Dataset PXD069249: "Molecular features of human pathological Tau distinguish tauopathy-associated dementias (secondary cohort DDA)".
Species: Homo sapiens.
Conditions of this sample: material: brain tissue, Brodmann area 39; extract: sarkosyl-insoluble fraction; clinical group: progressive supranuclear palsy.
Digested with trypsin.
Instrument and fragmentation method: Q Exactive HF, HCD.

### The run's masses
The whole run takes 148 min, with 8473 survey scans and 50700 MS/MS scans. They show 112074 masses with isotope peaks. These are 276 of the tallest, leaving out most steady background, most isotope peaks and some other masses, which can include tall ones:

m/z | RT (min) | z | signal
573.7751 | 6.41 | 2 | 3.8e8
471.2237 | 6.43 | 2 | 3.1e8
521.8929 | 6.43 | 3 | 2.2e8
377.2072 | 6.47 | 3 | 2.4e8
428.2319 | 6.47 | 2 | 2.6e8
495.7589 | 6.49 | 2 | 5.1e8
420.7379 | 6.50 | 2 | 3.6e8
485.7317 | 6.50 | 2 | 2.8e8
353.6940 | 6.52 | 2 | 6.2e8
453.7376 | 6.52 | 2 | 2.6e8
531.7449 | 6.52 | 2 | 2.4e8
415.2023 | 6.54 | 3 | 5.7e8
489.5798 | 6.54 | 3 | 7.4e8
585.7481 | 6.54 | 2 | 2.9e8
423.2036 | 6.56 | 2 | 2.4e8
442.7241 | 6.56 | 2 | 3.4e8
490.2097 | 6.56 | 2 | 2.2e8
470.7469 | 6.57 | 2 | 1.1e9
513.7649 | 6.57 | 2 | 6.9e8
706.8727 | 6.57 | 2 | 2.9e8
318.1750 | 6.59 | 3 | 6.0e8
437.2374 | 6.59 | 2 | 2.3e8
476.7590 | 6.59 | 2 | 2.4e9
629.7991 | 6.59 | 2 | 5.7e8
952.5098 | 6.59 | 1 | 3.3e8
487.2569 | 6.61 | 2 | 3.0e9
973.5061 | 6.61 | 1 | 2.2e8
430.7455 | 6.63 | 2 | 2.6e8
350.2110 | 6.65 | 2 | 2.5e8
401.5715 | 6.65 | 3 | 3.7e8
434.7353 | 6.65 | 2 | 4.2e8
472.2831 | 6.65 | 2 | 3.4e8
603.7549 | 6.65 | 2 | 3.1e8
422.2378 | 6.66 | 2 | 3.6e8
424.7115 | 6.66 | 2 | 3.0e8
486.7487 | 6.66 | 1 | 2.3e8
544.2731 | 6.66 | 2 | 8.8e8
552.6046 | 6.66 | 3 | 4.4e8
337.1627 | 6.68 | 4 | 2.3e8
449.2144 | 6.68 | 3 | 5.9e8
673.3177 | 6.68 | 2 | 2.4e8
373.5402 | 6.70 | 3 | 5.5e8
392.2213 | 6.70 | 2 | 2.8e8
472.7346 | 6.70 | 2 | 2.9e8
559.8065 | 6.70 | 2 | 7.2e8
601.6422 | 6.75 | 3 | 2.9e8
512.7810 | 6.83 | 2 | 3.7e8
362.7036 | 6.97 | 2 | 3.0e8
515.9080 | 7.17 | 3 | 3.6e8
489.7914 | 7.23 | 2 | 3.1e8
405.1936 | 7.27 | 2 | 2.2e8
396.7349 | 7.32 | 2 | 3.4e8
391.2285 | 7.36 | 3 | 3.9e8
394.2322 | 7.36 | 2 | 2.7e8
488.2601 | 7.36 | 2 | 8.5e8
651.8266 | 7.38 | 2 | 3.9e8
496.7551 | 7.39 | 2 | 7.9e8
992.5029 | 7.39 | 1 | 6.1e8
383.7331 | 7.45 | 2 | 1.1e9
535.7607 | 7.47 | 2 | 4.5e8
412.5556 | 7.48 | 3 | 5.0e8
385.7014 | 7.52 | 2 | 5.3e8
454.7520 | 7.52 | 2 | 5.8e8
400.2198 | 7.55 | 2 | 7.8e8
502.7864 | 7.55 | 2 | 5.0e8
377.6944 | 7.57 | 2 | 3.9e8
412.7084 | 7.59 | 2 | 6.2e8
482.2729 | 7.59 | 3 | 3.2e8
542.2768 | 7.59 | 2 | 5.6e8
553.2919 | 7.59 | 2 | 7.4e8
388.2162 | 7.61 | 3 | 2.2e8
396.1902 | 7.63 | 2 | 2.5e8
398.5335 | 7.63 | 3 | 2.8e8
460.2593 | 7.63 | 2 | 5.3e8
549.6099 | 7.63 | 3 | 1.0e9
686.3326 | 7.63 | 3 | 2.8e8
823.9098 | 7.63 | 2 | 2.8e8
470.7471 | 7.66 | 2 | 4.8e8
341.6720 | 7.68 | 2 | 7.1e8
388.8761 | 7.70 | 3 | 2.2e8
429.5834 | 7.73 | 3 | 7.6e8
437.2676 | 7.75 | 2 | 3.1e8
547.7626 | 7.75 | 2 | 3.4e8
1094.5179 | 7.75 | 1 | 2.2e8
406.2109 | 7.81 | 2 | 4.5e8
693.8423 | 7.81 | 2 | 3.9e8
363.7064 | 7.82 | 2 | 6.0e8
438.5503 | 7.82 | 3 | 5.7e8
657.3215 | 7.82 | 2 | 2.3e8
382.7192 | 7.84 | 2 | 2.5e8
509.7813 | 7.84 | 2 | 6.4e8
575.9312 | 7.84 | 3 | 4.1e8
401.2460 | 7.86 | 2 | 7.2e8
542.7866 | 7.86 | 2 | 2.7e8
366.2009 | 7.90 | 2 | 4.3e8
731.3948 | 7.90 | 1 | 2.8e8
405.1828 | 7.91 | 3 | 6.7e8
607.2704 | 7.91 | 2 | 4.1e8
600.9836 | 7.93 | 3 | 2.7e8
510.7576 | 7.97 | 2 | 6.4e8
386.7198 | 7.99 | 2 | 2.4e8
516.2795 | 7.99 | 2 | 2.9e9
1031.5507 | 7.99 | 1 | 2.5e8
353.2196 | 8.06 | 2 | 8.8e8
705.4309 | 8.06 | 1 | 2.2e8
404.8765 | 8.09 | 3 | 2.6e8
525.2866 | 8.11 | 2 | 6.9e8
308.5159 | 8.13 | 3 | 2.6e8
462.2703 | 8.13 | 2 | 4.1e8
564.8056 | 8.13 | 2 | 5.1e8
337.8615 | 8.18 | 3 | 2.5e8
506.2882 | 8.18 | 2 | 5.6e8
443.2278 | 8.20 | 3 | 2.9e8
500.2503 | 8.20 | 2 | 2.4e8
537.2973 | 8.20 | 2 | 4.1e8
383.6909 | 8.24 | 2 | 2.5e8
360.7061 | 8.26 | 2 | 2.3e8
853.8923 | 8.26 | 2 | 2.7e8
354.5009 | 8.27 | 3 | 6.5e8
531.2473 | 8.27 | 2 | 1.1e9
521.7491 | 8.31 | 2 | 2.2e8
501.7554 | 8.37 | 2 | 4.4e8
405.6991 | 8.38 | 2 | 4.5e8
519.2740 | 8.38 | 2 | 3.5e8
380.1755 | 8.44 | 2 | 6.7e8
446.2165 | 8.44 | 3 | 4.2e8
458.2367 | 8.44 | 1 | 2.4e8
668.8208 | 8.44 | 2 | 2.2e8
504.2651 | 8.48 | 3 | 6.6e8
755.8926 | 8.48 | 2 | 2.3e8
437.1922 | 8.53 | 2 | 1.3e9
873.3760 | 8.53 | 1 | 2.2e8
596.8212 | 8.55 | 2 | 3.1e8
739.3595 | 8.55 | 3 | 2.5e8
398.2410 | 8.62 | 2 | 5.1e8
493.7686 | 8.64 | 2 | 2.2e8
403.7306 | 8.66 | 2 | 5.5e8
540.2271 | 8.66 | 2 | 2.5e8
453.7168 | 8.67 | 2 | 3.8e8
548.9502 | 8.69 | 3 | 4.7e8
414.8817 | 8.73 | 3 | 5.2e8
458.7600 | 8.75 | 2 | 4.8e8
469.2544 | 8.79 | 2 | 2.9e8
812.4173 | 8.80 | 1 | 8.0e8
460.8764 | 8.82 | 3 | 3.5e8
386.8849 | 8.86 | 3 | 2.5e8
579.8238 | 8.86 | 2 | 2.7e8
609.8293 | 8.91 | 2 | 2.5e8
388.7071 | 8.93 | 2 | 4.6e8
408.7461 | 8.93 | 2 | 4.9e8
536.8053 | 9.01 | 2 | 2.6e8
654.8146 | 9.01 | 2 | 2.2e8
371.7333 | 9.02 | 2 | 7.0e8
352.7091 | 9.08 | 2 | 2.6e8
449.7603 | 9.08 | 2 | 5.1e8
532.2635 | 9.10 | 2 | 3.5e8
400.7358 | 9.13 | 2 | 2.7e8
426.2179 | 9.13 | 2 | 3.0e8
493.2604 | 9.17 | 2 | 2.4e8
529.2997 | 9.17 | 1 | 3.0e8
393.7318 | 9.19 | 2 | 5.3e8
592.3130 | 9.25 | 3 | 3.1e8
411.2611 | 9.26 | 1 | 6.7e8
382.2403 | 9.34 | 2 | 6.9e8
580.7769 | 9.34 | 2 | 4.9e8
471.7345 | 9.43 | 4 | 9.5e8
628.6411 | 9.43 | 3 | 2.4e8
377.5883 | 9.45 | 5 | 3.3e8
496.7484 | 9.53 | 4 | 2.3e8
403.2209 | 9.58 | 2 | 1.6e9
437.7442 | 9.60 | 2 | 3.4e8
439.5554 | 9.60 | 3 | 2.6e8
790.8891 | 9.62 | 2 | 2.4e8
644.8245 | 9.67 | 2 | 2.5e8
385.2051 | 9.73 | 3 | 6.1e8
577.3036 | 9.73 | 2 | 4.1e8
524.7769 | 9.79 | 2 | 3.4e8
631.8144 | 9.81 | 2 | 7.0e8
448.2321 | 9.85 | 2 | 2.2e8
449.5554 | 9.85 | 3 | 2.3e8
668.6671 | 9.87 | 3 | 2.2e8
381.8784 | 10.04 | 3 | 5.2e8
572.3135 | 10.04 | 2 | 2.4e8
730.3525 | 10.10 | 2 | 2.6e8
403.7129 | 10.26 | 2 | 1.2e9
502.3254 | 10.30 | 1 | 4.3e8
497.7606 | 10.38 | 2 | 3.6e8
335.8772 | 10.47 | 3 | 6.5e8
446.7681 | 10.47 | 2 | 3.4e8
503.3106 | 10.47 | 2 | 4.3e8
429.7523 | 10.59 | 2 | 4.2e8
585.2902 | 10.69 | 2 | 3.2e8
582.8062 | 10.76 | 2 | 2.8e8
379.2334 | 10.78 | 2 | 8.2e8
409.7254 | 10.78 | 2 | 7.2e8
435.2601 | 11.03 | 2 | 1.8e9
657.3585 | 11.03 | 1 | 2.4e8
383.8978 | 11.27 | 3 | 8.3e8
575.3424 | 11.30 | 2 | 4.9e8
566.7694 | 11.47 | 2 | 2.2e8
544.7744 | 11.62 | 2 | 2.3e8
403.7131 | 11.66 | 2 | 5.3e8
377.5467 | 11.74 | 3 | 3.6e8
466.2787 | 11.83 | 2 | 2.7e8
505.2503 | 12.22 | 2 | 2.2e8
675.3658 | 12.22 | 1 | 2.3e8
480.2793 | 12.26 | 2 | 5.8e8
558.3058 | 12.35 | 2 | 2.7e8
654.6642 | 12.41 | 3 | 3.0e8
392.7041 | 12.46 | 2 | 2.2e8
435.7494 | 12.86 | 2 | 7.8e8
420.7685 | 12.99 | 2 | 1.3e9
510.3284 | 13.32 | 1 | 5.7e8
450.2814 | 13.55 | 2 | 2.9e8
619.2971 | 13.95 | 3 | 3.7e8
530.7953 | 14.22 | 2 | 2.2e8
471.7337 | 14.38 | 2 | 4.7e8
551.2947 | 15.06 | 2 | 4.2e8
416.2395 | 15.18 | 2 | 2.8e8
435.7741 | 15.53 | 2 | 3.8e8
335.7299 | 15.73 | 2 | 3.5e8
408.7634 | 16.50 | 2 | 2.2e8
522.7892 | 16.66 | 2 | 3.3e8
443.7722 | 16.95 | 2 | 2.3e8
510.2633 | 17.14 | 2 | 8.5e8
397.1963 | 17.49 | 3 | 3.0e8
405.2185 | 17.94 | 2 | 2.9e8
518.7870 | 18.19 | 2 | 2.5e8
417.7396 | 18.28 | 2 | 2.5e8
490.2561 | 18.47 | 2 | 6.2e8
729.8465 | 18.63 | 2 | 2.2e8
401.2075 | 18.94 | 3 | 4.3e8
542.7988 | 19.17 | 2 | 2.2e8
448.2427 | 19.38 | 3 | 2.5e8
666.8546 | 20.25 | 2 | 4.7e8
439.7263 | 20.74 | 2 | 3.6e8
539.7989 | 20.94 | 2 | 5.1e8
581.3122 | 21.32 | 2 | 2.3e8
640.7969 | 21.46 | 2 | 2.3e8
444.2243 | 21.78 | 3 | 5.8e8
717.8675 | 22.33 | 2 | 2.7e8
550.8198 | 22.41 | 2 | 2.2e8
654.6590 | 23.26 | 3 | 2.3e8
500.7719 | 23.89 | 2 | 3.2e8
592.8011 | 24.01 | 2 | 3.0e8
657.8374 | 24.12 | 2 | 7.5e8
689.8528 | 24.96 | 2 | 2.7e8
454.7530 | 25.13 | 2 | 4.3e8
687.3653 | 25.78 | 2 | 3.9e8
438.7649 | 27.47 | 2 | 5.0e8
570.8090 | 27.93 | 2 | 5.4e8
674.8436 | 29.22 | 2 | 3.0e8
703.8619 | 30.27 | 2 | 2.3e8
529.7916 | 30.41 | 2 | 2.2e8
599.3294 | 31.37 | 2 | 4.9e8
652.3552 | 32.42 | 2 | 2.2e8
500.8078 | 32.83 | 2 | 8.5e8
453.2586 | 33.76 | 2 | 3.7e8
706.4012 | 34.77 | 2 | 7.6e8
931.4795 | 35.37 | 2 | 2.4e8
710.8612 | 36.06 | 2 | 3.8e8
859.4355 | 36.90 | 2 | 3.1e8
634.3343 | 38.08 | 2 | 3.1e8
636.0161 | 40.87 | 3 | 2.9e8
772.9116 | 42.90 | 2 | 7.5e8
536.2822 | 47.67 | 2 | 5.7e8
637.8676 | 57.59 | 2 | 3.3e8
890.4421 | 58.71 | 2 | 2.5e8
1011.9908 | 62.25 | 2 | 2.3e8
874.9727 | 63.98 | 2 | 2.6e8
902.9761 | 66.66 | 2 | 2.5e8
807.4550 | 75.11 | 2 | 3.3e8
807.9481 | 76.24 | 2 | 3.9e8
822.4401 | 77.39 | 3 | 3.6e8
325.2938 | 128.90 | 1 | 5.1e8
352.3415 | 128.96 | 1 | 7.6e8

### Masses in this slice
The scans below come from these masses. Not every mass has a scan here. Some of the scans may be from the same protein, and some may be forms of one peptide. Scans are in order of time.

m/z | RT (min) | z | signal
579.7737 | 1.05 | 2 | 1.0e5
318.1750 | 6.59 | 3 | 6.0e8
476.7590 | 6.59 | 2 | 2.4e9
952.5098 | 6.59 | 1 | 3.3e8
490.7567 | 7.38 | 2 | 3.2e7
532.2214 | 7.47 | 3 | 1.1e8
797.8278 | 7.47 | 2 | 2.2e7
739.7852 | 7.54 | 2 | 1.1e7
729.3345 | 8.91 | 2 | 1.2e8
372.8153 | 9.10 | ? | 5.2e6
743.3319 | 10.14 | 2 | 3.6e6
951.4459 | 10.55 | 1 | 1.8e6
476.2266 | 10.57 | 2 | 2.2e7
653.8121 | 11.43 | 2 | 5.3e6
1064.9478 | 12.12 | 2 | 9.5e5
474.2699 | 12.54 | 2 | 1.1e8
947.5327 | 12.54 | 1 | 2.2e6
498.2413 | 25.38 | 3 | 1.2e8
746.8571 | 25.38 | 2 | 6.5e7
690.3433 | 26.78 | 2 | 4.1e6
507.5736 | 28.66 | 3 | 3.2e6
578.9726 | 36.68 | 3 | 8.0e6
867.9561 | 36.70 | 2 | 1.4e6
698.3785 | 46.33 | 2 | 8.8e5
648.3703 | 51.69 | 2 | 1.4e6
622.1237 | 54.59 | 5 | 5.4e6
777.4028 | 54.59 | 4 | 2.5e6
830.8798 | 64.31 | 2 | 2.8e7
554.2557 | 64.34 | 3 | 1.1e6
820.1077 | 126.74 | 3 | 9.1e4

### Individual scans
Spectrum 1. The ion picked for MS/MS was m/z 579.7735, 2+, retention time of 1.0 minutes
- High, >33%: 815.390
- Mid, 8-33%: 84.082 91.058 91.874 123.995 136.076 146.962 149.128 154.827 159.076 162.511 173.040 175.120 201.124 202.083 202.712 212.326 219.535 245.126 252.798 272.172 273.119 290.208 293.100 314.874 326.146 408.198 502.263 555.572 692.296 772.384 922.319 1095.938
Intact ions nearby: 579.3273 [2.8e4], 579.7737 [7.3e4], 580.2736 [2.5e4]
Best hit: SGGAAPSEPGSGGK
ID confidence: 0.90
Interpreted peaks: Imm-K-17 (84.082) | b3 (202.083) | a4 (245.126) | b4 (273.119) | b5-18 (326.146) | y9^2 (408.198) | y6 (502.263) | y9 (815.390)

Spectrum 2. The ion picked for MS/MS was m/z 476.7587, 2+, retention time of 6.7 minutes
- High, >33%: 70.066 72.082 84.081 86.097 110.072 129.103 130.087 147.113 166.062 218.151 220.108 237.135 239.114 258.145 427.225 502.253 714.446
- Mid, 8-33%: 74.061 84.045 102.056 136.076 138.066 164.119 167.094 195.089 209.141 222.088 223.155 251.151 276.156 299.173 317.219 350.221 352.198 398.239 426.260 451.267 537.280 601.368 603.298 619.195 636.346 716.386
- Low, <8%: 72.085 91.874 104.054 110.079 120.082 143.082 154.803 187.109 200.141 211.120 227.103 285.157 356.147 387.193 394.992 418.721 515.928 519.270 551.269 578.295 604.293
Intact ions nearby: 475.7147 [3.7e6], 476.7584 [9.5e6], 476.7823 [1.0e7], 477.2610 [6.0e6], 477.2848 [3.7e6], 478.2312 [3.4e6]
Best hit: VHLTPEEK
ID confidence: 0.99
Interpreted peaks: Imm-P (70.066) | Imm-V (72.082) | Imm-T (74.061) | Imm-E-18 (84.045) | Imm-K-17 (84.081) | Imm-L/I (86.097) | Imm-E (102.056) | Imm-H (110.072) | y1-18 (129.103) | y1-17 (130.087) | y1 (147.113) | a2 (209.141) | int HL-28 (223.155) | int PE (227.103) | b2 (237.135) | int HL (251.151) | y2-18 (258.145) | y2 (276.156) | b3 (350.221) | int HLT (352.198) | int PEE (356.147) | y3-18 (387.193) | y7^2 (427.225) | b4 (451.267) | y4 (502.253) | y5 (603.298) | y6 (716.386)

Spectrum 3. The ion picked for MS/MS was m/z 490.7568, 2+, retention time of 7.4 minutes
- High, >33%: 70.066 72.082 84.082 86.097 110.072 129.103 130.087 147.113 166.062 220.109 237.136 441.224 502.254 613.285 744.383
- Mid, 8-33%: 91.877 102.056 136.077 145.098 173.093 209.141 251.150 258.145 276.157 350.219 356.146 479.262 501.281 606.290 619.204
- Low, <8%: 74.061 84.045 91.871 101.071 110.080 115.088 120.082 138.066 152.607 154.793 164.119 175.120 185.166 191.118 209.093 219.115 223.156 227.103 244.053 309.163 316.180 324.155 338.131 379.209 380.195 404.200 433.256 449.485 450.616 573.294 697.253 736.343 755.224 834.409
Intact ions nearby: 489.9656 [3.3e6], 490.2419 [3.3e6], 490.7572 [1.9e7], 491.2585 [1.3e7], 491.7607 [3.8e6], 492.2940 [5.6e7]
Compared with scan 2, the neutral mass is about 28.00 Da heavier. The peaks in common include scan 2's b2, b3, y1, y2 and y4. Moved by the same mass, divided by the ion's charge: scan 2's b4 to 479.262, y6 to 744.383, y7^2 to 441.224.
Best hit: VHLT[Formyl]PEEK
ID confidence: 0.90
Interpreted peaks: Imm-P (70.066) | Imm-V (72.082) | Imm-E-18 (84.045) | Imm-K-17 (84.082) | Imm-L/I (86.097) | Imm-E (102.056) | Imm-H (110.072) | y1-18 (129.103) | y1-17 (130.087) | y1 (147.113) | int T[Formyl]P-18 (209.093) | a2 (209.141) | int HL-28 (223.156) | int T[Formyl]P (227.103) | b2 (237.136) | int HL (251.150) | y2-18 (258.145) | y2 (276.157) | b3 (350.219) | int T[Formyl]PE (356.146) | int HLT[Formyl] (380.195) | y7^2 (441.224) | b4 (479.262) | y4 (502.254) | y5-18 (613.285) | y6 (744.383) | b7 (834.409)

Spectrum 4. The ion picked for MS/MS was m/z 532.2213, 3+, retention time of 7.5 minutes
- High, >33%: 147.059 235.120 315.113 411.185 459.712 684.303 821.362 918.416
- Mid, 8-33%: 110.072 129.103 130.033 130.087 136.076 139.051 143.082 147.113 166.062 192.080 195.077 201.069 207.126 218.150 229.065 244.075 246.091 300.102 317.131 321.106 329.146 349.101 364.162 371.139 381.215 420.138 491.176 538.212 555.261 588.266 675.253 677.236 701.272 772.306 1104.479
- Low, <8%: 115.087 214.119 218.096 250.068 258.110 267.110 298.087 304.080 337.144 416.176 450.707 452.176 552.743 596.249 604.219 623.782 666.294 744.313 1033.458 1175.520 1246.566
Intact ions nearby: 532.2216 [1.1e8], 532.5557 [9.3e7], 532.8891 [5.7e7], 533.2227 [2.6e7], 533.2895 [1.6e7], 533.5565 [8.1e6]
Best hit: C[Propionamide]C[Propionamide]AAADPHEC[Propionamide]YAK
ID confidence: 0.99
Interpreted peaks: Imm-H (110.072) | int AA-28 (115.087) | y1-18 (129.103) | y1-17 (130.087) | Imm-Y (136.076) | int AA (143.082) | a1 (147.059) | y1 (147.113) | int PH-28 (207.126) | int AAA (214.119) | int C[Propionamide]A-28 (218.096) | y2 (218.150) | int PH (235.120) | int C[Propionamide]A (246.091) | int AAD (258.110) | int HE (267.110) | int C[Propionamide]AA (317.131) | a2 (321.106) | int AAAD (329.146) | b2 (349.101) | int PHE (364.162) | y3 (381.215) | y6^2 (411.185) | b3 (420.138) | y7-18^2 (450.707) | y7^2 (459.712) | b4 (491.176) | int PHEC[Propionamide] (538.212) | y9^2 (552.743) | y4 (555.261) | y10^2 (588.266) | int HEC[Propionamide]Y (604.219) | y11^2 (623.782) | y5-18 (666.294) | b6 (677.236) | y5 (684.303) | int PHEC[Propionamide]Y (701.272) | int PHEC[Propionamide]YA (772.306) | y6 (821.362) | y7 (918.416) | y9 (1104.479) | y10 (1175.520) | y11 (1246.566)

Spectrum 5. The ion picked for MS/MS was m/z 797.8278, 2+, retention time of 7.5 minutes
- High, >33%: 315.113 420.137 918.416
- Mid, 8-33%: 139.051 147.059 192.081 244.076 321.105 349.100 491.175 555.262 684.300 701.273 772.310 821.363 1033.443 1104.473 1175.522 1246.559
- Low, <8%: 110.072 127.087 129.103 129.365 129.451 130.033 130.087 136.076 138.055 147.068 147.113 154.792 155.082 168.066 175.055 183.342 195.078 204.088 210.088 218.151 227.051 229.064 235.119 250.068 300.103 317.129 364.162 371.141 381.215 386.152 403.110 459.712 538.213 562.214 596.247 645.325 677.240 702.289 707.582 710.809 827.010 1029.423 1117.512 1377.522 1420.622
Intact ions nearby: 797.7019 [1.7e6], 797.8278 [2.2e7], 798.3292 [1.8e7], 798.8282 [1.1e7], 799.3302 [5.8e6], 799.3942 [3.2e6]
The same neutral mass as scan 4, in a different charge state and at about the same time. The peaks in common include scan 4's y4, y5, y6, y7, y7^2, y9, y10 and y11.
Best hit: C[Propionamide]C[Propionamide]AAADPHEC[Propionamide]YAK
ID confidence: 0.99
Interpreted peaks: Imm-H (110.072) | y1-18 (129.103) | y1-17 (130.087) | Imm-Y (136.076) | a1 (147.059) | y1 (147.113) | y2 (218.151) | int PH (235.119) | int C[Propionamide]AA (317.129) | a2 (321.105) | b2 (349.100) | int PHE (364.162) | y3 (381.215) | b3 (420.137) | y7^2 (459.712) | b4 (491.175) | int PHEC[Propionamide] (538.213) | y4 (555.262) | b5 (562.214) | b6 (677.240) | y5 (684.300) | int PHEC[Propionamide]Y (701.273) | y12-17^2 (702.289) | y12^2 (710.809) | int PHEC[Propionamide]YA (772.310) | y6 (821.363) | y7 (918.416) | y8 (1033.443) | y9 (1104.473) | y10 (1175.522) | y11 (1246.559)

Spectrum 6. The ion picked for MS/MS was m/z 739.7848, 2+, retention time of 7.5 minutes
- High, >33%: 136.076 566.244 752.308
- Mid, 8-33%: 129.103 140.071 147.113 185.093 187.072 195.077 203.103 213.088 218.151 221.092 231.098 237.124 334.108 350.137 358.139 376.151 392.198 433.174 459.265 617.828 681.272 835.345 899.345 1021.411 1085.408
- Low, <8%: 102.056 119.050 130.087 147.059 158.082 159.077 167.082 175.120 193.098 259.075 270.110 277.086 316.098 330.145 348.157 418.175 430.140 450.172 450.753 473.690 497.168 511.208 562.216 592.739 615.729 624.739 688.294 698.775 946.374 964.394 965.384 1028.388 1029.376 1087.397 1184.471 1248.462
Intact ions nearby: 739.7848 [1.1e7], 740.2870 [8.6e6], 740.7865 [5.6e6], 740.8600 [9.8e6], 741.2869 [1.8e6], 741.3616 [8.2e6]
Best hit: ETYGEM[Oxidation]ADC[Propionamide]C[Propionamide]AK
ID confidence: 0.99
Interpreted peaks: a1 (102.056) | y1-18 (129.103) | y1-17 (130.087) | Imm-Y (136.076) | y1 (147.113) | int GE-28 (159.077) | int GE (187.072) | int YG-28 (193.098) | a2 (203.103) | b2-18 (213.088) | y2 (218.151) | int YG (221.092) | b2 (231.098) | int EM[Oxidation]-18 (259.075) | int EM[Oxidation] (277.086) | int GEM[Oxidation]-18 (316.098) | int GEM[Oxidation] (334.108) | int YGE (350.137) | b3-18 (376.151) | y3 (392.198) | y7-64^2 (418.175) | b4-18 (433.174) | y7^2 (450.172) | int YGEM[Oxidation] (497.168) | b5-18 (562.216) | y4 (566.244) | y10-64^2 (592.739) | y10-18^2 (615.729) | y10^2 (624.739) | y5 (681.272) | y6 (752.308) | y7-64 (835.345) | y7 (899.345) | y8-64 (964.394) | y9-64 (1021.411) | y8 (1028.388) | y9 (1085.408) | y10-64 (1184.471) | y10 (1248.462)

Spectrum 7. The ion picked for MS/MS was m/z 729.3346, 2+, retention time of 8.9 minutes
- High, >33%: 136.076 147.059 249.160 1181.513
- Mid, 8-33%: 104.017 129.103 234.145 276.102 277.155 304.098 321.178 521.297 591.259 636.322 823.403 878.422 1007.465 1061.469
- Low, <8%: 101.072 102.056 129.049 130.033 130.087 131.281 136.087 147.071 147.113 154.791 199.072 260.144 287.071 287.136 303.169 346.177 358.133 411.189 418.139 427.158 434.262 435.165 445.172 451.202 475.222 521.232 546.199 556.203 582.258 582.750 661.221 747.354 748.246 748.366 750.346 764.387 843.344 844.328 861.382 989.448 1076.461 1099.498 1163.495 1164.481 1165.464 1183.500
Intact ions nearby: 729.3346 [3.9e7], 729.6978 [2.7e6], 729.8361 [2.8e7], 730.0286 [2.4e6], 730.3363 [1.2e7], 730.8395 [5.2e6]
Best hit: YIC[Propionamide]ENQDSISSK
ID confidence: 0.99
Interpreted peaks: Imm-Q (101.072) | Imm-E (102.056) | y1-18 (129.103) | y1-17 (130.087) | Imm-Y (136.076) | y1 (147.113) | y2 (234.145) | a2 (249.160) | int C[Propionamide]E-28 (276.102) | b2 (277.155) | y3-18 (303.169) | int C[Propionamide]E (304.098) | y3 (321.178) | int C[Propionamide]EN (418.139) | y4 (434.262) | int NQDS (445.172) | b3 (451.202) | y5 (521.297) | int C[Propionamide]ENQ (546.199) | y10-18^2 (582.258) | y10-17^2 (582.750) | y10^2 (591.259) | y6 (636.322) | y7-17 (747.354) | y7 (764.387) | y8 (878.422) | y9-18 (989.448) | y9 (1007.465) | y10-18 (1163.495) | y10-17 (1164.481) | y10 (1181.513)

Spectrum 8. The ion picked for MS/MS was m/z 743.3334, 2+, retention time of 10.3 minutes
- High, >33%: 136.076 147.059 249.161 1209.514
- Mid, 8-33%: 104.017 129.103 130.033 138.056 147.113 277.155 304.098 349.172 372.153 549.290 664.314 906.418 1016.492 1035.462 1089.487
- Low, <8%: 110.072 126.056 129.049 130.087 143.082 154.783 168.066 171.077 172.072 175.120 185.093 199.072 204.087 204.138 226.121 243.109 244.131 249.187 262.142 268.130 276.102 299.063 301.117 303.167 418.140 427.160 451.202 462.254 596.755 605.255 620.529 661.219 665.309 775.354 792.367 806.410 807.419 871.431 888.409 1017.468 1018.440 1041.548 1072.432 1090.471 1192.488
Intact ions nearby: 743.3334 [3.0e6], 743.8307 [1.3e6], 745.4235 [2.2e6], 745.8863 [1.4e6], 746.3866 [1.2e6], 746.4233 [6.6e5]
Against scan 7, this peptide measures about 28.00 Da heavier. Recurring here: scan 7's b2, b3 and y1. Shifted by that mass: scan 7's y2 to 262.142, y3 to 349.172, y4 to 462.254, y5 to 549.290, y6 to 664.314.
Best hit: YIC[Propionamide]ENQDSISS[Formyl]K
ID confidence: 0.90
Interpreted peaks: y1-18 (129.103) | y1-17 (130.087) | Imm-Y (136.076) | y1 (147.113) | int NQ (243.109) | y2-18 (244.131) | a2 (249.161) | y2 (262.142) | int C[Propionamide]E-28 (276.102) | b2 (277.155) | int C[Propionamide]E (304.098) | y3 (349.172) | int ENQ (372.153) | int C[Propionamide]EN (418.140) | b3 (451.202) | y4 (462.254) | y5 (549.290) | y10^2 (605.255) | y6 (664.314) | y7-17 (775.354) | y7 (792.367) | y8-18 (888.409) | y8 (906.418) | y9-17 (1018.440) | y9 (1035.462) | y10-17 (1192.488) | y10 (1209.514)

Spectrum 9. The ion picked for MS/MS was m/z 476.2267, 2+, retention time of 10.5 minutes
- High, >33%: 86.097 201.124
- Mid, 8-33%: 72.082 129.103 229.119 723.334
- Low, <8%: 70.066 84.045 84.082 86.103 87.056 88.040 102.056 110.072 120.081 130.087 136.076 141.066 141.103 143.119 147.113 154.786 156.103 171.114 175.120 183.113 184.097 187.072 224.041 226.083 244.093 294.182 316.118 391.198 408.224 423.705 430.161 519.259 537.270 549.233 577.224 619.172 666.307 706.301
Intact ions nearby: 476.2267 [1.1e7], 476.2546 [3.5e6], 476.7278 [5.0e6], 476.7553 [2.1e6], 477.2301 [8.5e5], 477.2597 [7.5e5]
Best hit: DLGEENFK
ID confidence: 0.99
Interpreted peaks: Imm-E-18 (84.045) | Imm-K-17 (84.082) | Imm-L/I (86.097) | Imm-N (87.056) | a1 (88.040) | Imm-E (102.056) | Imm-F (120.081) | y1-18 (129.103) | y1-17 (130.087) | int LG-28 (143.119) | y1 (147.113) | int LG (171.114) | int GE (187.072) | a2 (201.124) | int EN-18 (226.083) | b2 (229.119) | int EN (244.093) | y2 (294.182) | y3-17 (391.198) | y3 (408.224) | int GEEN (430.161) | y4-18 (519.259) | y4 (537.270) | y5 (666.307) | y6-17 (706.301) | y6 (723.334)

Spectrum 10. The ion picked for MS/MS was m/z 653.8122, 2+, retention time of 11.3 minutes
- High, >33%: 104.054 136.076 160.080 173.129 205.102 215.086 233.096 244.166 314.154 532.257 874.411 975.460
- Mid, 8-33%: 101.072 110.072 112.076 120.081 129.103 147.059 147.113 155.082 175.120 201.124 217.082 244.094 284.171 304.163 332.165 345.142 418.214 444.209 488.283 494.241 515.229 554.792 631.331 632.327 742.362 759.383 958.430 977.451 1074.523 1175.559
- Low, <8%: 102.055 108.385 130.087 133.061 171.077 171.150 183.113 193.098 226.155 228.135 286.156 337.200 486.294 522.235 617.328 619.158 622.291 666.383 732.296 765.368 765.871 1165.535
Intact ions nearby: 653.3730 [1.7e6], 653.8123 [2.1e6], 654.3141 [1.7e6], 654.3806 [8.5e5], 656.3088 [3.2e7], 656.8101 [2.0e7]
Best hit: MTVTDQVNC[Propionamide]PK
ID confidence: 0.99
Interpreted peaks: Imm-Q (101.072) | Imm-M (104.054) | y1-18 (129.103) | y1-17 (130.087) | y1 (147.113) | int TV-28 (173.129) | int TV-18 (183.113) | int TV (201.124) | a2 (205.102) | b2-18 (215.086) | int TD (217.082) | y2-18 (226.155) | int QV (228.135) | b2 (233.096) | int DQ (244.094) | y2 (244.166) | b3-18 (314.154) | b3 (332.165) | int TDQ (345.142) | y3 (418.214) | int VTDQ (444.209) | y4-17 (515.229) | y4 (532.257) | y5 (631.331) | y6-17 (742.362) | y6 (759.383) | y7 (874.411) | y8-17 (958.430) | y8 (975.460) | y9 (1074.523)

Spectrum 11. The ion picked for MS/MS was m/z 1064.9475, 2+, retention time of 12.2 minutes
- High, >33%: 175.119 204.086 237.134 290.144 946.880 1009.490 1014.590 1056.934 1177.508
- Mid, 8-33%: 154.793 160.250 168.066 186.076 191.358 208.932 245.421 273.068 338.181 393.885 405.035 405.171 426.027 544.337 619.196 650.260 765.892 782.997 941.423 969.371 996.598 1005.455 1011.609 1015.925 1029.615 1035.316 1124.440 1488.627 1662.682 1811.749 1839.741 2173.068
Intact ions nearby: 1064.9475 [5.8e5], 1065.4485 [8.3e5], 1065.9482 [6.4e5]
Best hit: VHTEC[Propionamide]C[Propionamide]HGDLLEC[Propionamide]ADDR
ID confidence: 0.99
Interpreted peaks: y1 (175.119) | b2 (237.134) | y2 (290.144) | b3 (338.181) | y3 (405.171) | y5 (650.260) | y15^2 (946.880) | y8 (1005.455) | b9 (1124.440) | y10 (1177.508) | y12 (1488.627) | y13 (1662.682) | a15 (1811.749) | b15 (1839.741)

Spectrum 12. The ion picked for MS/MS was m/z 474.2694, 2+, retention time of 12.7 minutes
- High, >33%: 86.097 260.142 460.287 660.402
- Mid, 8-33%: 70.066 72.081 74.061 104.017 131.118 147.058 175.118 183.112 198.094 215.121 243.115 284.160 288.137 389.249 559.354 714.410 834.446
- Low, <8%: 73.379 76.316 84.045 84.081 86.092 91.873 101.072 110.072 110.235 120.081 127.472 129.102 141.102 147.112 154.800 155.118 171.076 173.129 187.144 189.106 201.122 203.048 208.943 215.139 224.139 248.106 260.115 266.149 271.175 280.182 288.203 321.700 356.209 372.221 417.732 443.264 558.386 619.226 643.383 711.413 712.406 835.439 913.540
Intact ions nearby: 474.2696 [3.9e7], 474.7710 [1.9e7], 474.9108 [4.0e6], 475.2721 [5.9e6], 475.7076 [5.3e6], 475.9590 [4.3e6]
Best hit: LC[Propionamide]TVATLR
ID confidence: 0.99
Interpreted peaks: Imm-V (72.081) | Imm-T (74.061) | Imm-L/I (86.097) | int TV-28 (173.129) | y1 (175.118) | int TV-18 (183.112) | int TL-28 (187.144) | int TV (201.122) | int TL (215.139) | a2 (260.142) | y2-17 (271.175) | y5^2 (280.182) | b2 (288.137) | y2 (288.203) | y6-18^2 (321.700) | y3-17 (372.221) | y3 (389.249) | y7^2 (417.732) | y4-17 (443.264) | y4 (460.287) | y5 (559.354) | y6-17 (643.383) | y6 (660.402) | y7 (834.446)

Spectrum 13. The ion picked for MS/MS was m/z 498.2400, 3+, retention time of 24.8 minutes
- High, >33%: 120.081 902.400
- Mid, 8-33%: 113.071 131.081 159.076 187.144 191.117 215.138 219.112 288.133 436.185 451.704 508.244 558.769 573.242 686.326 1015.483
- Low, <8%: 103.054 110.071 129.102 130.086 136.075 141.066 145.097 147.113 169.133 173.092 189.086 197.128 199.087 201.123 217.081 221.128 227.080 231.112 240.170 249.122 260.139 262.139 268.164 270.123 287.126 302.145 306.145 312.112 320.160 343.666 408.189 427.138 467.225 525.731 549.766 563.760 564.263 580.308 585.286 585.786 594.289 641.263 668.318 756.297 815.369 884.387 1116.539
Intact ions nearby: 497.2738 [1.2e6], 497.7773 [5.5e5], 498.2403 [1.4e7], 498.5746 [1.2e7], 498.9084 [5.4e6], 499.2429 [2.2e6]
Best hit: GTFATLSELHC[Propionamide]DK
ID confidence: 0.99
Interpreted peaks: Imm-H (110.071) | Imm-F (120.081) | y1-18 (129.102) | y1-17 (130.086) | a2 (131.081) | b2-18 (141.066) | int AT-28 (145.097) | y1 (147.113) | b2 (159.076) | int AT (173.092) | int TL-28 (187.144) | int SE-28 (189.086) | int FA-28 (191.117) | int TL-18 (197.128) | int LS (201.123) | int TL (215.138) | int SE (217.081) | int FA (219.112) | int TF-28 (221.128) | int TF-18 (231.112) | int TF (249.122) | y2 (262.139) | y4^2 (287.126) | b3-18 (288.133) | b3 (306.145) | int HC[Propionamide] (312.112) | int TFA (320.160) | y5^2 (343.666) | y6^2 (408.189) | int HC[Propionamide]D (427.138) | y3 (436.185) | y7^2 (451.704) | int SELH (467.225) | y8^2 (508.244) | y9-18^2 (549.766) | y9^2 (558.769) | y4 (573.242) | y10-18^2 (585.286) | y10-18^2 isotope (585.786) | y10^2 (594.289) | y5-18 (668.318) | y5 (686.326) | y6 (815.369) | y7-18 (884.387) | y7 (902.400) | y8 (1015.483) | y9 (1116.539)

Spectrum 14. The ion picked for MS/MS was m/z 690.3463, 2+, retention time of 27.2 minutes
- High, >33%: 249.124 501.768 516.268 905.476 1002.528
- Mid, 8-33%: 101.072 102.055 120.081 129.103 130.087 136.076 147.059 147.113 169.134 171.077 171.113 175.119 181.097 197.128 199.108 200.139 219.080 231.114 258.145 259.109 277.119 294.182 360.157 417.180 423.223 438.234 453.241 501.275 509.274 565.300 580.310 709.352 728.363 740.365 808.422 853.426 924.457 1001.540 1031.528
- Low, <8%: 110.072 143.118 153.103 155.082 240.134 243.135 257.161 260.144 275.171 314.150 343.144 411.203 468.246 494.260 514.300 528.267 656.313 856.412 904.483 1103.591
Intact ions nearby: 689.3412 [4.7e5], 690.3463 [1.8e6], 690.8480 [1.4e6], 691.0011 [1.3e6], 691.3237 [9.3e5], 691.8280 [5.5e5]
Best hit: EFTPPVQ[Deamidated]AAYQK
ID confidence: 0.99
Interpreted peaks: Imm-Q (101.072) | a1 (102.055) | Imm-F (120.081) | y1-18 (129.103) | y1-17 (130.087) | Imm-Y (136.076) | y1 (147.113) | int PV-28 (169.134) | int TP-28 (171.113) | int TP-18 (181.097) | int PV (197.128) | int TP (199.108) | a2 (249.124) | y2-18 (257.161) | y2-17 (258.145) | b2-18 (259.109) | y2 (275.171) | b2 (277.119) | int PPV (294.182) | b3-18 (360.157) | int PPVQ[Deamidated] (423.223) | y3 (438.234) | y8^2 (453.241) | int PVQ[Deamidated]AA (468.246) | int PPVQ[Deamidated]A (494.260) | y9^2 (501.768) | y4 (509.274) | int PPVQ[Deamidated]AA (565.300) | y5 (580.310) | y6 (709.352) | y7 (808.422) | y8 (905.476) | y9 (1002.528)

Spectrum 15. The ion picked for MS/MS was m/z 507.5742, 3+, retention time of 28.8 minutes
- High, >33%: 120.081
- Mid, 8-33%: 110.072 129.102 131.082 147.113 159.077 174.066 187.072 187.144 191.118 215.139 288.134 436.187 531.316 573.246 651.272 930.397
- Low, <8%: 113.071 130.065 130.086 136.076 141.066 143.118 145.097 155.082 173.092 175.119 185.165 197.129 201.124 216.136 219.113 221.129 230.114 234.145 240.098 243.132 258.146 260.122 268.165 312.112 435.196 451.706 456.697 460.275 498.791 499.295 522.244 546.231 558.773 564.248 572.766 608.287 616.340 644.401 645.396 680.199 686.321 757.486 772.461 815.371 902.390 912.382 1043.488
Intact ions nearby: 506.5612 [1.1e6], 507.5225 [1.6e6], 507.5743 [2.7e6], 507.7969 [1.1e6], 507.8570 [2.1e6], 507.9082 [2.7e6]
Against scan 13, the neutral mass is about 28.00 Da heavier. The peaks in common include that scan's b2, y1, y3, y4, y5 and y6. Shifted by that mass, divided by the ion's charge: scan 13's y7 to 930.397, y8 to 1043.488, y8^2 to 522.244, y9^2 to 572.766, y10^2 to 608.287.
Best hit: GTFATLS[Formyl]ELHC[Propionamide]DK
ID confidence: 0.90
Interpreted peaks: Imm-H (110.072) | Imm-F (120.081) | y1-18 (129.102) | y1-17 (130.086) | a2 (131.082) | b2-18 (141.066) | int AT-28 (145.097) | y1 (147.113) | int AT-18 (155.082) | b2 (159.077) | int AT (173.092) | int TL-28 (187.144) | int FA-28 (191.118) | int TL-18 (197.129) | int TL (215.139) | int FA (219.113) | int EL (243.132) | b3-18 (288.134) | int HC[Propionamide] (312.112) | y3 (436.187) | y7-18^2 (456.697) | y8^2 (522.244) | y9-17^2 (564.248) | y9^2 (572.766) | y4 (573.246) | y10^2 (608.287) | y5 (686.321) | y6 (815.371) | y7-18 (912.382) | y7 (930.397) | y8 (1043.488)

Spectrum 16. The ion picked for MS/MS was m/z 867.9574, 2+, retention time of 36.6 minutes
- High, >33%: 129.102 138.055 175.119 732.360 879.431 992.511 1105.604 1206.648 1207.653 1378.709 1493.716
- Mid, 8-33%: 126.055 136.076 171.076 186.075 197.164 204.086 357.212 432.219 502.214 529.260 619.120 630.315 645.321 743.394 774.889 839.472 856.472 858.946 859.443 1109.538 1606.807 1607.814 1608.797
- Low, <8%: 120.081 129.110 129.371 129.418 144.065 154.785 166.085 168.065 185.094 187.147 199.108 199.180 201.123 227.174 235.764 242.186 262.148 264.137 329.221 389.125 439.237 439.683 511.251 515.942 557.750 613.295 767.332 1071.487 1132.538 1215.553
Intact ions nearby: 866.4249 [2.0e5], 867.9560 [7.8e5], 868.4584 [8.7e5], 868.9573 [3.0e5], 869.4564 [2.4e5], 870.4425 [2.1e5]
Best hit: KIDGDTIIFSNVQER
ID confidence: 0.99
Interpreted peaks: Imm-F (120.081) | y1 (175.119) | int II-28 (199.180) | int II (227.174) | b2 (242.186) | a3 (329.221) | b3 (357.212) | y3 (432.219) | b5-18 (511.251) | b5 (529.260) | b6 (630.315) | y5 (645.321) | y6 (732.360) | b7 (743.394) | b8 (856.472) | p-18^2 (858.946) | p-17^2 (859.443) | y7 (879.431) | y8 (992.511) | y9 (1105.604) | y10 (1206.648) | y10 isotope (1207.653) | y12 (1378.709) | y13 (1493.716) | y14 (1606.807) | y14 isotope (1607.814)

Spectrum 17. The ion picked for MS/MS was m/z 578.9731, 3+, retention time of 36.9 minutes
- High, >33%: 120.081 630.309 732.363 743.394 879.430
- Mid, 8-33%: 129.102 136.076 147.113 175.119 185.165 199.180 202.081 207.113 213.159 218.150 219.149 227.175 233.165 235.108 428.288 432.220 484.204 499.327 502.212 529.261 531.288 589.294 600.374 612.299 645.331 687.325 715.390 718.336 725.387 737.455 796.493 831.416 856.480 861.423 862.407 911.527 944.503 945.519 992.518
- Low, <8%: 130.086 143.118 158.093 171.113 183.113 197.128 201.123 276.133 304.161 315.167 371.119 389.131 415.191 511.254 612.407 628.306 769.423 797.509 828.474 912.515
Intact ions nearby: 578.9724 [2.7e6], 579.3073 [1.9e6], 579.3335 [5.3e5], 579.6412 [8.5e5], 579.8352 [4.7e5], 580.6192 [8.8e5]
The same neutral mass as scan 16, at another charge and at about the same time. Recurring here: scan 16's b7, b8, y1, y3, y5, y6, y7 and y8.
Best hit: KIDGDTIIFSNVQER
ID confidence: 0.99
Interpreted peaks: Imm-F (120.081) | y1-17 (158.093) | y1 (175.119) | int II-28 (199.180) | int SN (202.081) | int FS-28 (207.113) | int II (227.175) | int FS (235.108) | y2 (304.161) | int DGDT (389.131) | y3-17 (415.191) | y3 (432.220) | b5-18 (511.254) | b5 (529.261) | y4 (531.288) | b6-18 (612.299) | y5-17 (628.306) | b6 (630.309) | y5 (645.331) | b7-18 (725.387) | y6 (732.363) | b7 (743.394) | b8 (856.480) | y7-18 (861.423) | y7-17 (862.407) | y7 (879.430) | y8 (992.518)

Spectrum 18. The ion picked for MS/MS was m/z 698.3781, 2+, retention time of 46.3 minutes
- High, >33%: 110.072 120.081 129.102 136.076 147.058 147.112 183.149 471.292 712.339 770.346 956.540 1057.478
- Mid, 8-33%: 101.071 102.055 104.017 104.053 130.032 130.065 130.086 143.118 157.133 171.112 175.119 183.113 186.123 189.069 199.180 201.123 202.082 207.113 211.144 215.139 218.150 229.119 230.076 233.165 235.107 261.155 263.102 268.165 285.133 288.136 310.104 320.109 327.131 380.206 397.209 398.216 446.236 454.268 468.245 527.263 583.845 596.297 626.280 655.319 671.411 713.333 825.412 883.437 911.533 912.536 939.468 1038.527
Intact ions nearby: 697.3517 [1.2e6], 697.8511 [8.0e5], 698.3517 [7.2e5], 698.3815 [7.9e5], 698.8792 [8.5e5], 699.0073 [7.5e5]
Best hit: NDPIGEVSIPLNK
ID confidence: 0.99
Interpreted peaks: Imm-E (102.055) | y1-18 (129.102) | y1-17 (130.086) | y1 (147.112) | a2 (202.082) | b2 (230.076) | y2 (261.155) | int PIG (268.165) | b3-17 (310.104) | b3 (327.131) | int PIGE (397.209) | y4-17 (454.268) | y4 (471.292) | y11^2 (583.845) | b6 (626.280) | y6 (671.411) | y9 (956.540)

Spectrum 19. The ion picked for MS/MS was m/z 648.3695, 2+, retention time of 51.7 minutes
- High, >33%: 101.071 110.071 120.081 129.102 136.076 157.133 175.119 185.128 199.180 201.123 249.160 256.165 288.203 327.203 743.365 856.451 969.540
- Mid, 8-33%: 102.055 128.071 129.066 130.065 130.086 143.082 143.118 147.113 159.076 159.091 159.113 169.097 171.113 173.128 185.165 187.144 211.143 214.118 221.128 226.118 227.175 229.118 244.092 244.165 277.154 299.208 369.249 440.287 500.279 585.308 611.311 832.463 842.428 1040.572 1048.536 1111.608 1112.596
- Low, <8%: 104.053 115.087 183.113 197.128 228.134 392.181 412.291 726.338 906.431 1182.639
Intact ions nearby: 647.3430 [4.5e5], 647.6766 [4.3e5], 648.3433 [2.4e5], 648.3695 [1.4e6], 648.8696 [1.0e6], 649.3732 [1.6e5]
Best hit: IAAAILNT[Formyl]PDLR
ID confidence: 0.90
Interpreted peaks: int AA-28 (115.087) | int AA (143.082) | a2 (157.133) | y1 (175.119) | b2 (185.128) | int IL-28 (199.180) | int DL-28 (201.123) | int AAA (214.118) | int IL (227.175) | int LN (228.134) | int DL (229.118) | int NT[Formyl] (244.092) | b3 (256.165) | y2 (288.203) | a4 (299.208) | b4 (327.203) | int AAIL (369.249) | a5 (412.291) | b5 (440.287) | y4 (500.279) | y5-18 (611.311) | y6-17 (726.338) | y6 (743.365) | y7 (856.451) | y8 (969.540) | y9 (1040.572) | y10 (1111.608) | y11 (1182.639)

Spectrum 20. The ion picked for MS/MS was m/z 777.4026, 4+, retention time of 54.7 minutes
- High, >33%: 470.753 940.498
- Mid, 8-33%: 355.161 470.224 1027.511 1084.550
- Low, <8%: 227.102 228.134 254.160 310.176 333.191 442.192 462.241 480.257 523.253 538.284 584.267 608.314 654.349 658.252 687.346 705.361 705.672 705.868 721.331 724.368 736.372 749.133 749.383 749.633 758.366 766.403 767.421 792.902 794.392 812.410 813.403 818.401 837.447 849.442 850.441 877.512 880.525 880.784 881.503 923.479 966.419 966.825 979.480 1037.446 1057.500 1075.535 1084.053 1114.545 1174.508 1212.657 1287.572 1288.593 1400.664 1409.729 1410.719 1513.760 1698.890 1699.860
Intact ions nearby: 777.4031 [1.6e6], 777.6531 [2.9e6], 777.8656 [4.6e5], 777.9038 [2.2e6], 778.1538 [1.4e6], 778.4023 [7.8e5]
Best hit: IPEQSVLLLHAC[Propionamide]AHNPTGVDPRPEQWK
ID confidence: 0.90
Interpreted peaks: int PE (227.102) | int PR (254.160) | y2 (333.191) | int PEQ (355.161) | int PEQS (442.192) | y7-17^2 (462.241) | int PTGVD (470.224) | y7^2 (470.753) | int PRPE (480.257) | int PRPEQ (608.314) | b6 (654.349) | y5 (687.346) | y12^2 (705.361) | y12^2 isotope (705.868) | y26^4 (749.133) | y26^4 isotope (749.383) | y26^4 2nd isotope (749.633) | int PRPEQW (794.392) | b15^2 (849.442) | y7-17 (923.479) | y7 (940.498) | y18^2 (1057.500) | b20-17^2 (1075.535) | b20^2 (1084.053) | b20^2 isotope (1084.550)

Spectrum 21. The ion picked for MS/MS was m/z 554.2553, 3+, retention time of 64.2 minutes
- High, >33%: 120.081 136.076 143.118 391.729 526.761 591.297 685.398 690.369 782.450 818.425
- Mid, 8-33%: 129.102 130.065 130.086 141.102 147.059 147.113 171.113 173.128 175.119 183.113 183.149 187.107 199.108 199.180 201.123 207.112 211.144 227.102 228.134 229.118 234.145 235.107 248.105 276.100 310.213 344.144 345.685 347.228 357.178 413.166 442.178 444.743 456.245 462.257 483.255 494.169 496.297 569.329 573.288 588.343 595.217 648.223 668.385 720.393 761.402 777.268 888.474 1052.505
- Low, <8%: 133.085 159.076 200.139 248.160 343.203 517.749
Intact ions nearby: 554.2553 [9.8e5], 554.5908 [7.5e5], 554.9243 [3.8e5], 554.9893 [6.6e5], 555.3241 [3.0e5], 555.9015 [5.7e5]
Best hit: TC[Propionamide]GFDFTGAVEDISK
ID confidence: 0.99
Interpreted peaks: Imm-F (120.081) | y1-18 (129.102) | y1-17 (130.086) | y1 (147.113) | int GAV (228.134) | y2 (234.145) | a2 (248.105) | b2 (276.100) | int VED (344.144) | y6^2 (345.685) | y3 (347.228) | int GAVE (357.178) | y4 (462.257) | int C[Propionamide]GFD (494.169) | y5-18 (573.288) | y5 (591.297) | b5 (595.217) | y6 (690.369) | y7 (761.402) | y8 (818.425)

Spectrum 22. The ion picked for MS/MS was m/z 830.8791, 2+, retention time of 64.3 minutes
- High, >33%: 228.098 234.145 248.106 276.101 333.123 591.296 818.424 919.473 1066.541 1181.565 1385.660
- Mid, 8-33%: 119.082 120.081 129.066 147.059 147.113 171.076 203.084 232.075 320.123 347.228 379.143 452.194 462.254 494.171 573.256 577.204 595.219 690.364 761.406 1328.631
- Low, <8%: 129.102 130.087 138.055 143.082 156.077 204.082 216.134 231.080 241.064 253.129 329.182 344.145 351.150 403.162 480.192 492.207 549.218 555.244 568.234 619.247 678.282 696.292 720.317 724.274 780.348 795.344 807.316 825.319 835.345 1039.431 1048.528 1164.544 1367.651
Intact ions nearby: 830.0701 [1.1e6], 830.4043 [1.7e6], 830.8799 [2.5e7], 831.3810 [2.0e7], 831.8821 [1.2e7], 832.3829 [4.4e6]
The same neutral mass as scan 21, at another charge and at about the same time. Shared peaks include scan 21's y1, y2, y3, y4, y5, y6, y7 and y8.
Best hit: TC[Propionamide]GFDFTGAVEDISK
ID confidence: 0.99
Interpreted peaks: Imm-F (120.081) | int GA (129.066) | y1-18 (129.102) | y1-17 (130.087) | y1 (147.113) | int C[Propionamide]G-28 (204.082) | y2-18 (216.134) | int C[Propionamide]G (232.075) | y2 (234.145) | a2 (248.106) | b2 (276.101) | int GFD (320.123) | int TGAV (329.182) | b3 (333.123) | int VED (344.145) | y3 (347.228) | int C[Propionamide]GF (379.143) | a4 (452.194) | y4 (462.254) | b4 (480.192) | int C[Propionamide]GFD (494.171) | b5-18 (577.204) | y5 (591.296) | b5 (595.219) | y6 (690.364) | b6-18 (724.274) | y7 (761.406) | y14^2 (780.348) | y8 (818.424) | b7-18 (825.319) | y9 (919.473) | y10-18 (1048.528) | y10 (1066.541) | y11-17 (1164.544) | y11 (1181.565) | y12 (1328.631) | y13-18 (1367.651) | y13 (1385.660)

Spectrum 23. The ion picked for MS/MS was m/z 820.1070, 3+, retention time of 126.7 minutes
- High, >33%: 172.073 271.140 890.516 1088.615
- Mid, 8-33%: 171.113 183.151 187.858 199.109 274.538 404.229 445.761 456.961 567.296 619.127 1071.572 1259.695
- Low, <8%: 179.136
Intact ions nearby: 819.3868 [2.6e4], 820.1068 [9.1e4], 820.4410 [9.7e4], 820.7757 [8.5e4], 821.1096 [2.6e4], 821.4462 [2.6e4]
Best hit: GNVLSLEC[Propionamide]IAEGLPTPIIYWAK
ID confidence: 0.90
Interpreted peaks: int GL (171.113) | b2 (172.073) | int PT (199.109) | b3 (271.140) | y3 (404.229) | y7^2 (445.761) | y4 (567.296) | y7 (890.516) | y9 (1088.615)

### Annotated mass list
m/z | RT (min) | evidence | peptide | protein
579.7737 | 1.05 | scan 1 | SGGAAPSEPGSGGK | SYT7 (or a close relative)
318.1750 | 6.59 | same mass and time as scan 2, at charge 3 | VHLTPEEK | HBB (or a close relative)
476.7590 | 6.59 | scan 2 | VHLTPEEK | HBB (or a close relative)
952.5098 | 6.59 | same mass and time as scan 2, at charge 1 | VHLTPEEK | HBB (or a close relative)
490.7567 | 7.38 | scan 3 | VHLT[Formyl]PEEK | HBB (or a close relative)
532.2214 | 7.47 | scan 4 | C[Propionamide]C[Propionamide]AAADPHEC[Propionamide]YAK | ALB
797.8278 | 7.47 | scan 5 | C[Propionamide]C[Propionamide]AAADPHEC[Propionamide]YAK | ALB
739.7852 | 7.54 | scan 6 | ETYGEM[Oxidation]ADC[Propionamide]C[Propionamide]AK | ALB
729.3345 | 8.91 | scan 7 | YIC[Propionamide]ENQDSISSK | ALB
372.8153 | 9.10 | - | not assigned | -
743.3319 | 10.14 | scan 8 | YIC[Propionamide]ENQDSISS[Formyl]K | ALB
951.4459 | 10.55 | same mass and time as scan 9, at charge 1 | DLGEENFK | ALB
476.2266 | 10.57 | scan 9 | DLGEENFK | ALB
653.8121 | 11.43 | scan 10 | MTVTDQVNC[Propionamide]PK | APOD
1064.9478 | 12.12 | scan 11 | VHTEC[Propionamide]C[Propionamide]HGDLLEC[Propionamide]ADDR | ALB
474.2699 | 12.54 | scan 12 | LC[Propionamide]TVATLR | ALB
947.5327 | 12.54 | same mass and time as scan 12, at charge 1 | LC[Propionamide]TVATLR | ALB
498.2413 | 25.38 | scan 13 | GTFATLSELHC[Propionamide]DK | HBB (or a close relative)
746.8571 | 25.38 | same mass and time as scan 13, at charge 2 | GTFATLSELHC[Propionamide]DK | HBB (or a close relative)
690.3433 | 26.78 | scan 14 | EFTPPVQ[Deamidated]AAYQK | HBB (or a close relative)
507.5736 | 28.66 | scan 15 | GTFATLS[Formyl]ELHC[Propionamide]DK | HBB (or a close relative)
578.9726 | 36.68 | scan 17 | KIDGDTIIFSNVQER | NRCAM
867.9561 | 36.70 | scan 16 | KIDGDTIIFSNVQER | NRCAM
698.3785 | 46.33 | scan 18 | NDPIGEVSIPLNK | SYT7 (or a close relative)
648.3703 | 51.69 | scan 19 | IAAAILNT[Formyl]PDLR | GOT2
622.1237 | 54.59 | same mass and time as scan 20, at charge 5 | IPEQSVLLLHAC[Propionamide]AHNPTGVDPRPEQWK | GOT2
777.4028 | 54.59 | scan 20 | IPEQSVLLLHAC[Propionamide]AHNPTGVDPRPEQWK | GOT2
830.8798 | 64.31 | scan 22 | TC[Propionamide]GFDFTGAVEDISK | GOT2
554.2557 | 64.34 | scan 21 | TC[Propionamide]GFDFTGAVEDISK | GOT2
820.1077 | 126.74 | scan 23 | GNVLSLEC[Propionamide]IAEGLPTPIIYWAK | NRCAM

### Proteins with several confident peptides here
- Scans 1 and 18: 2 peptides of Isoform 2 of Synaptotagmin-7 (SYT7, O43581-2). These scans cover residues 112-125 and 307-319 of its 478 residues. Each could also come from a close relative.
- Scans 2, 3, 13, 14 and 15: 3 peptides of Hemoglobin subunit beta (HBB, P68871). These scans cover residues 2-9, 84-96 and 122-133 of its 147 residues. 1 of the peptides could also come from a close relative.
- Scans 4, 5, 6, 7, 8, 9, 11 and 12: 6 peptides of Albumin (ALB, P02768). These scans cover residues 37-44, 98-117, 265-281, 287-298 and 384-396 of its 609 residues.
- Scans 16, 17 and 23: 2 peptides of Neuronal cell adhesion molecule (NRCAM, Q92823). These scans cover residues 285-306 and 411-425 of its 1304 residues.
- Scans 19, 20, 21 and 22: 3 peptides of Aspartate aminotransferase, mitochondrial (GOT2, P00505). These scans cover residues 186-227 and 326-337 of its 430 residues.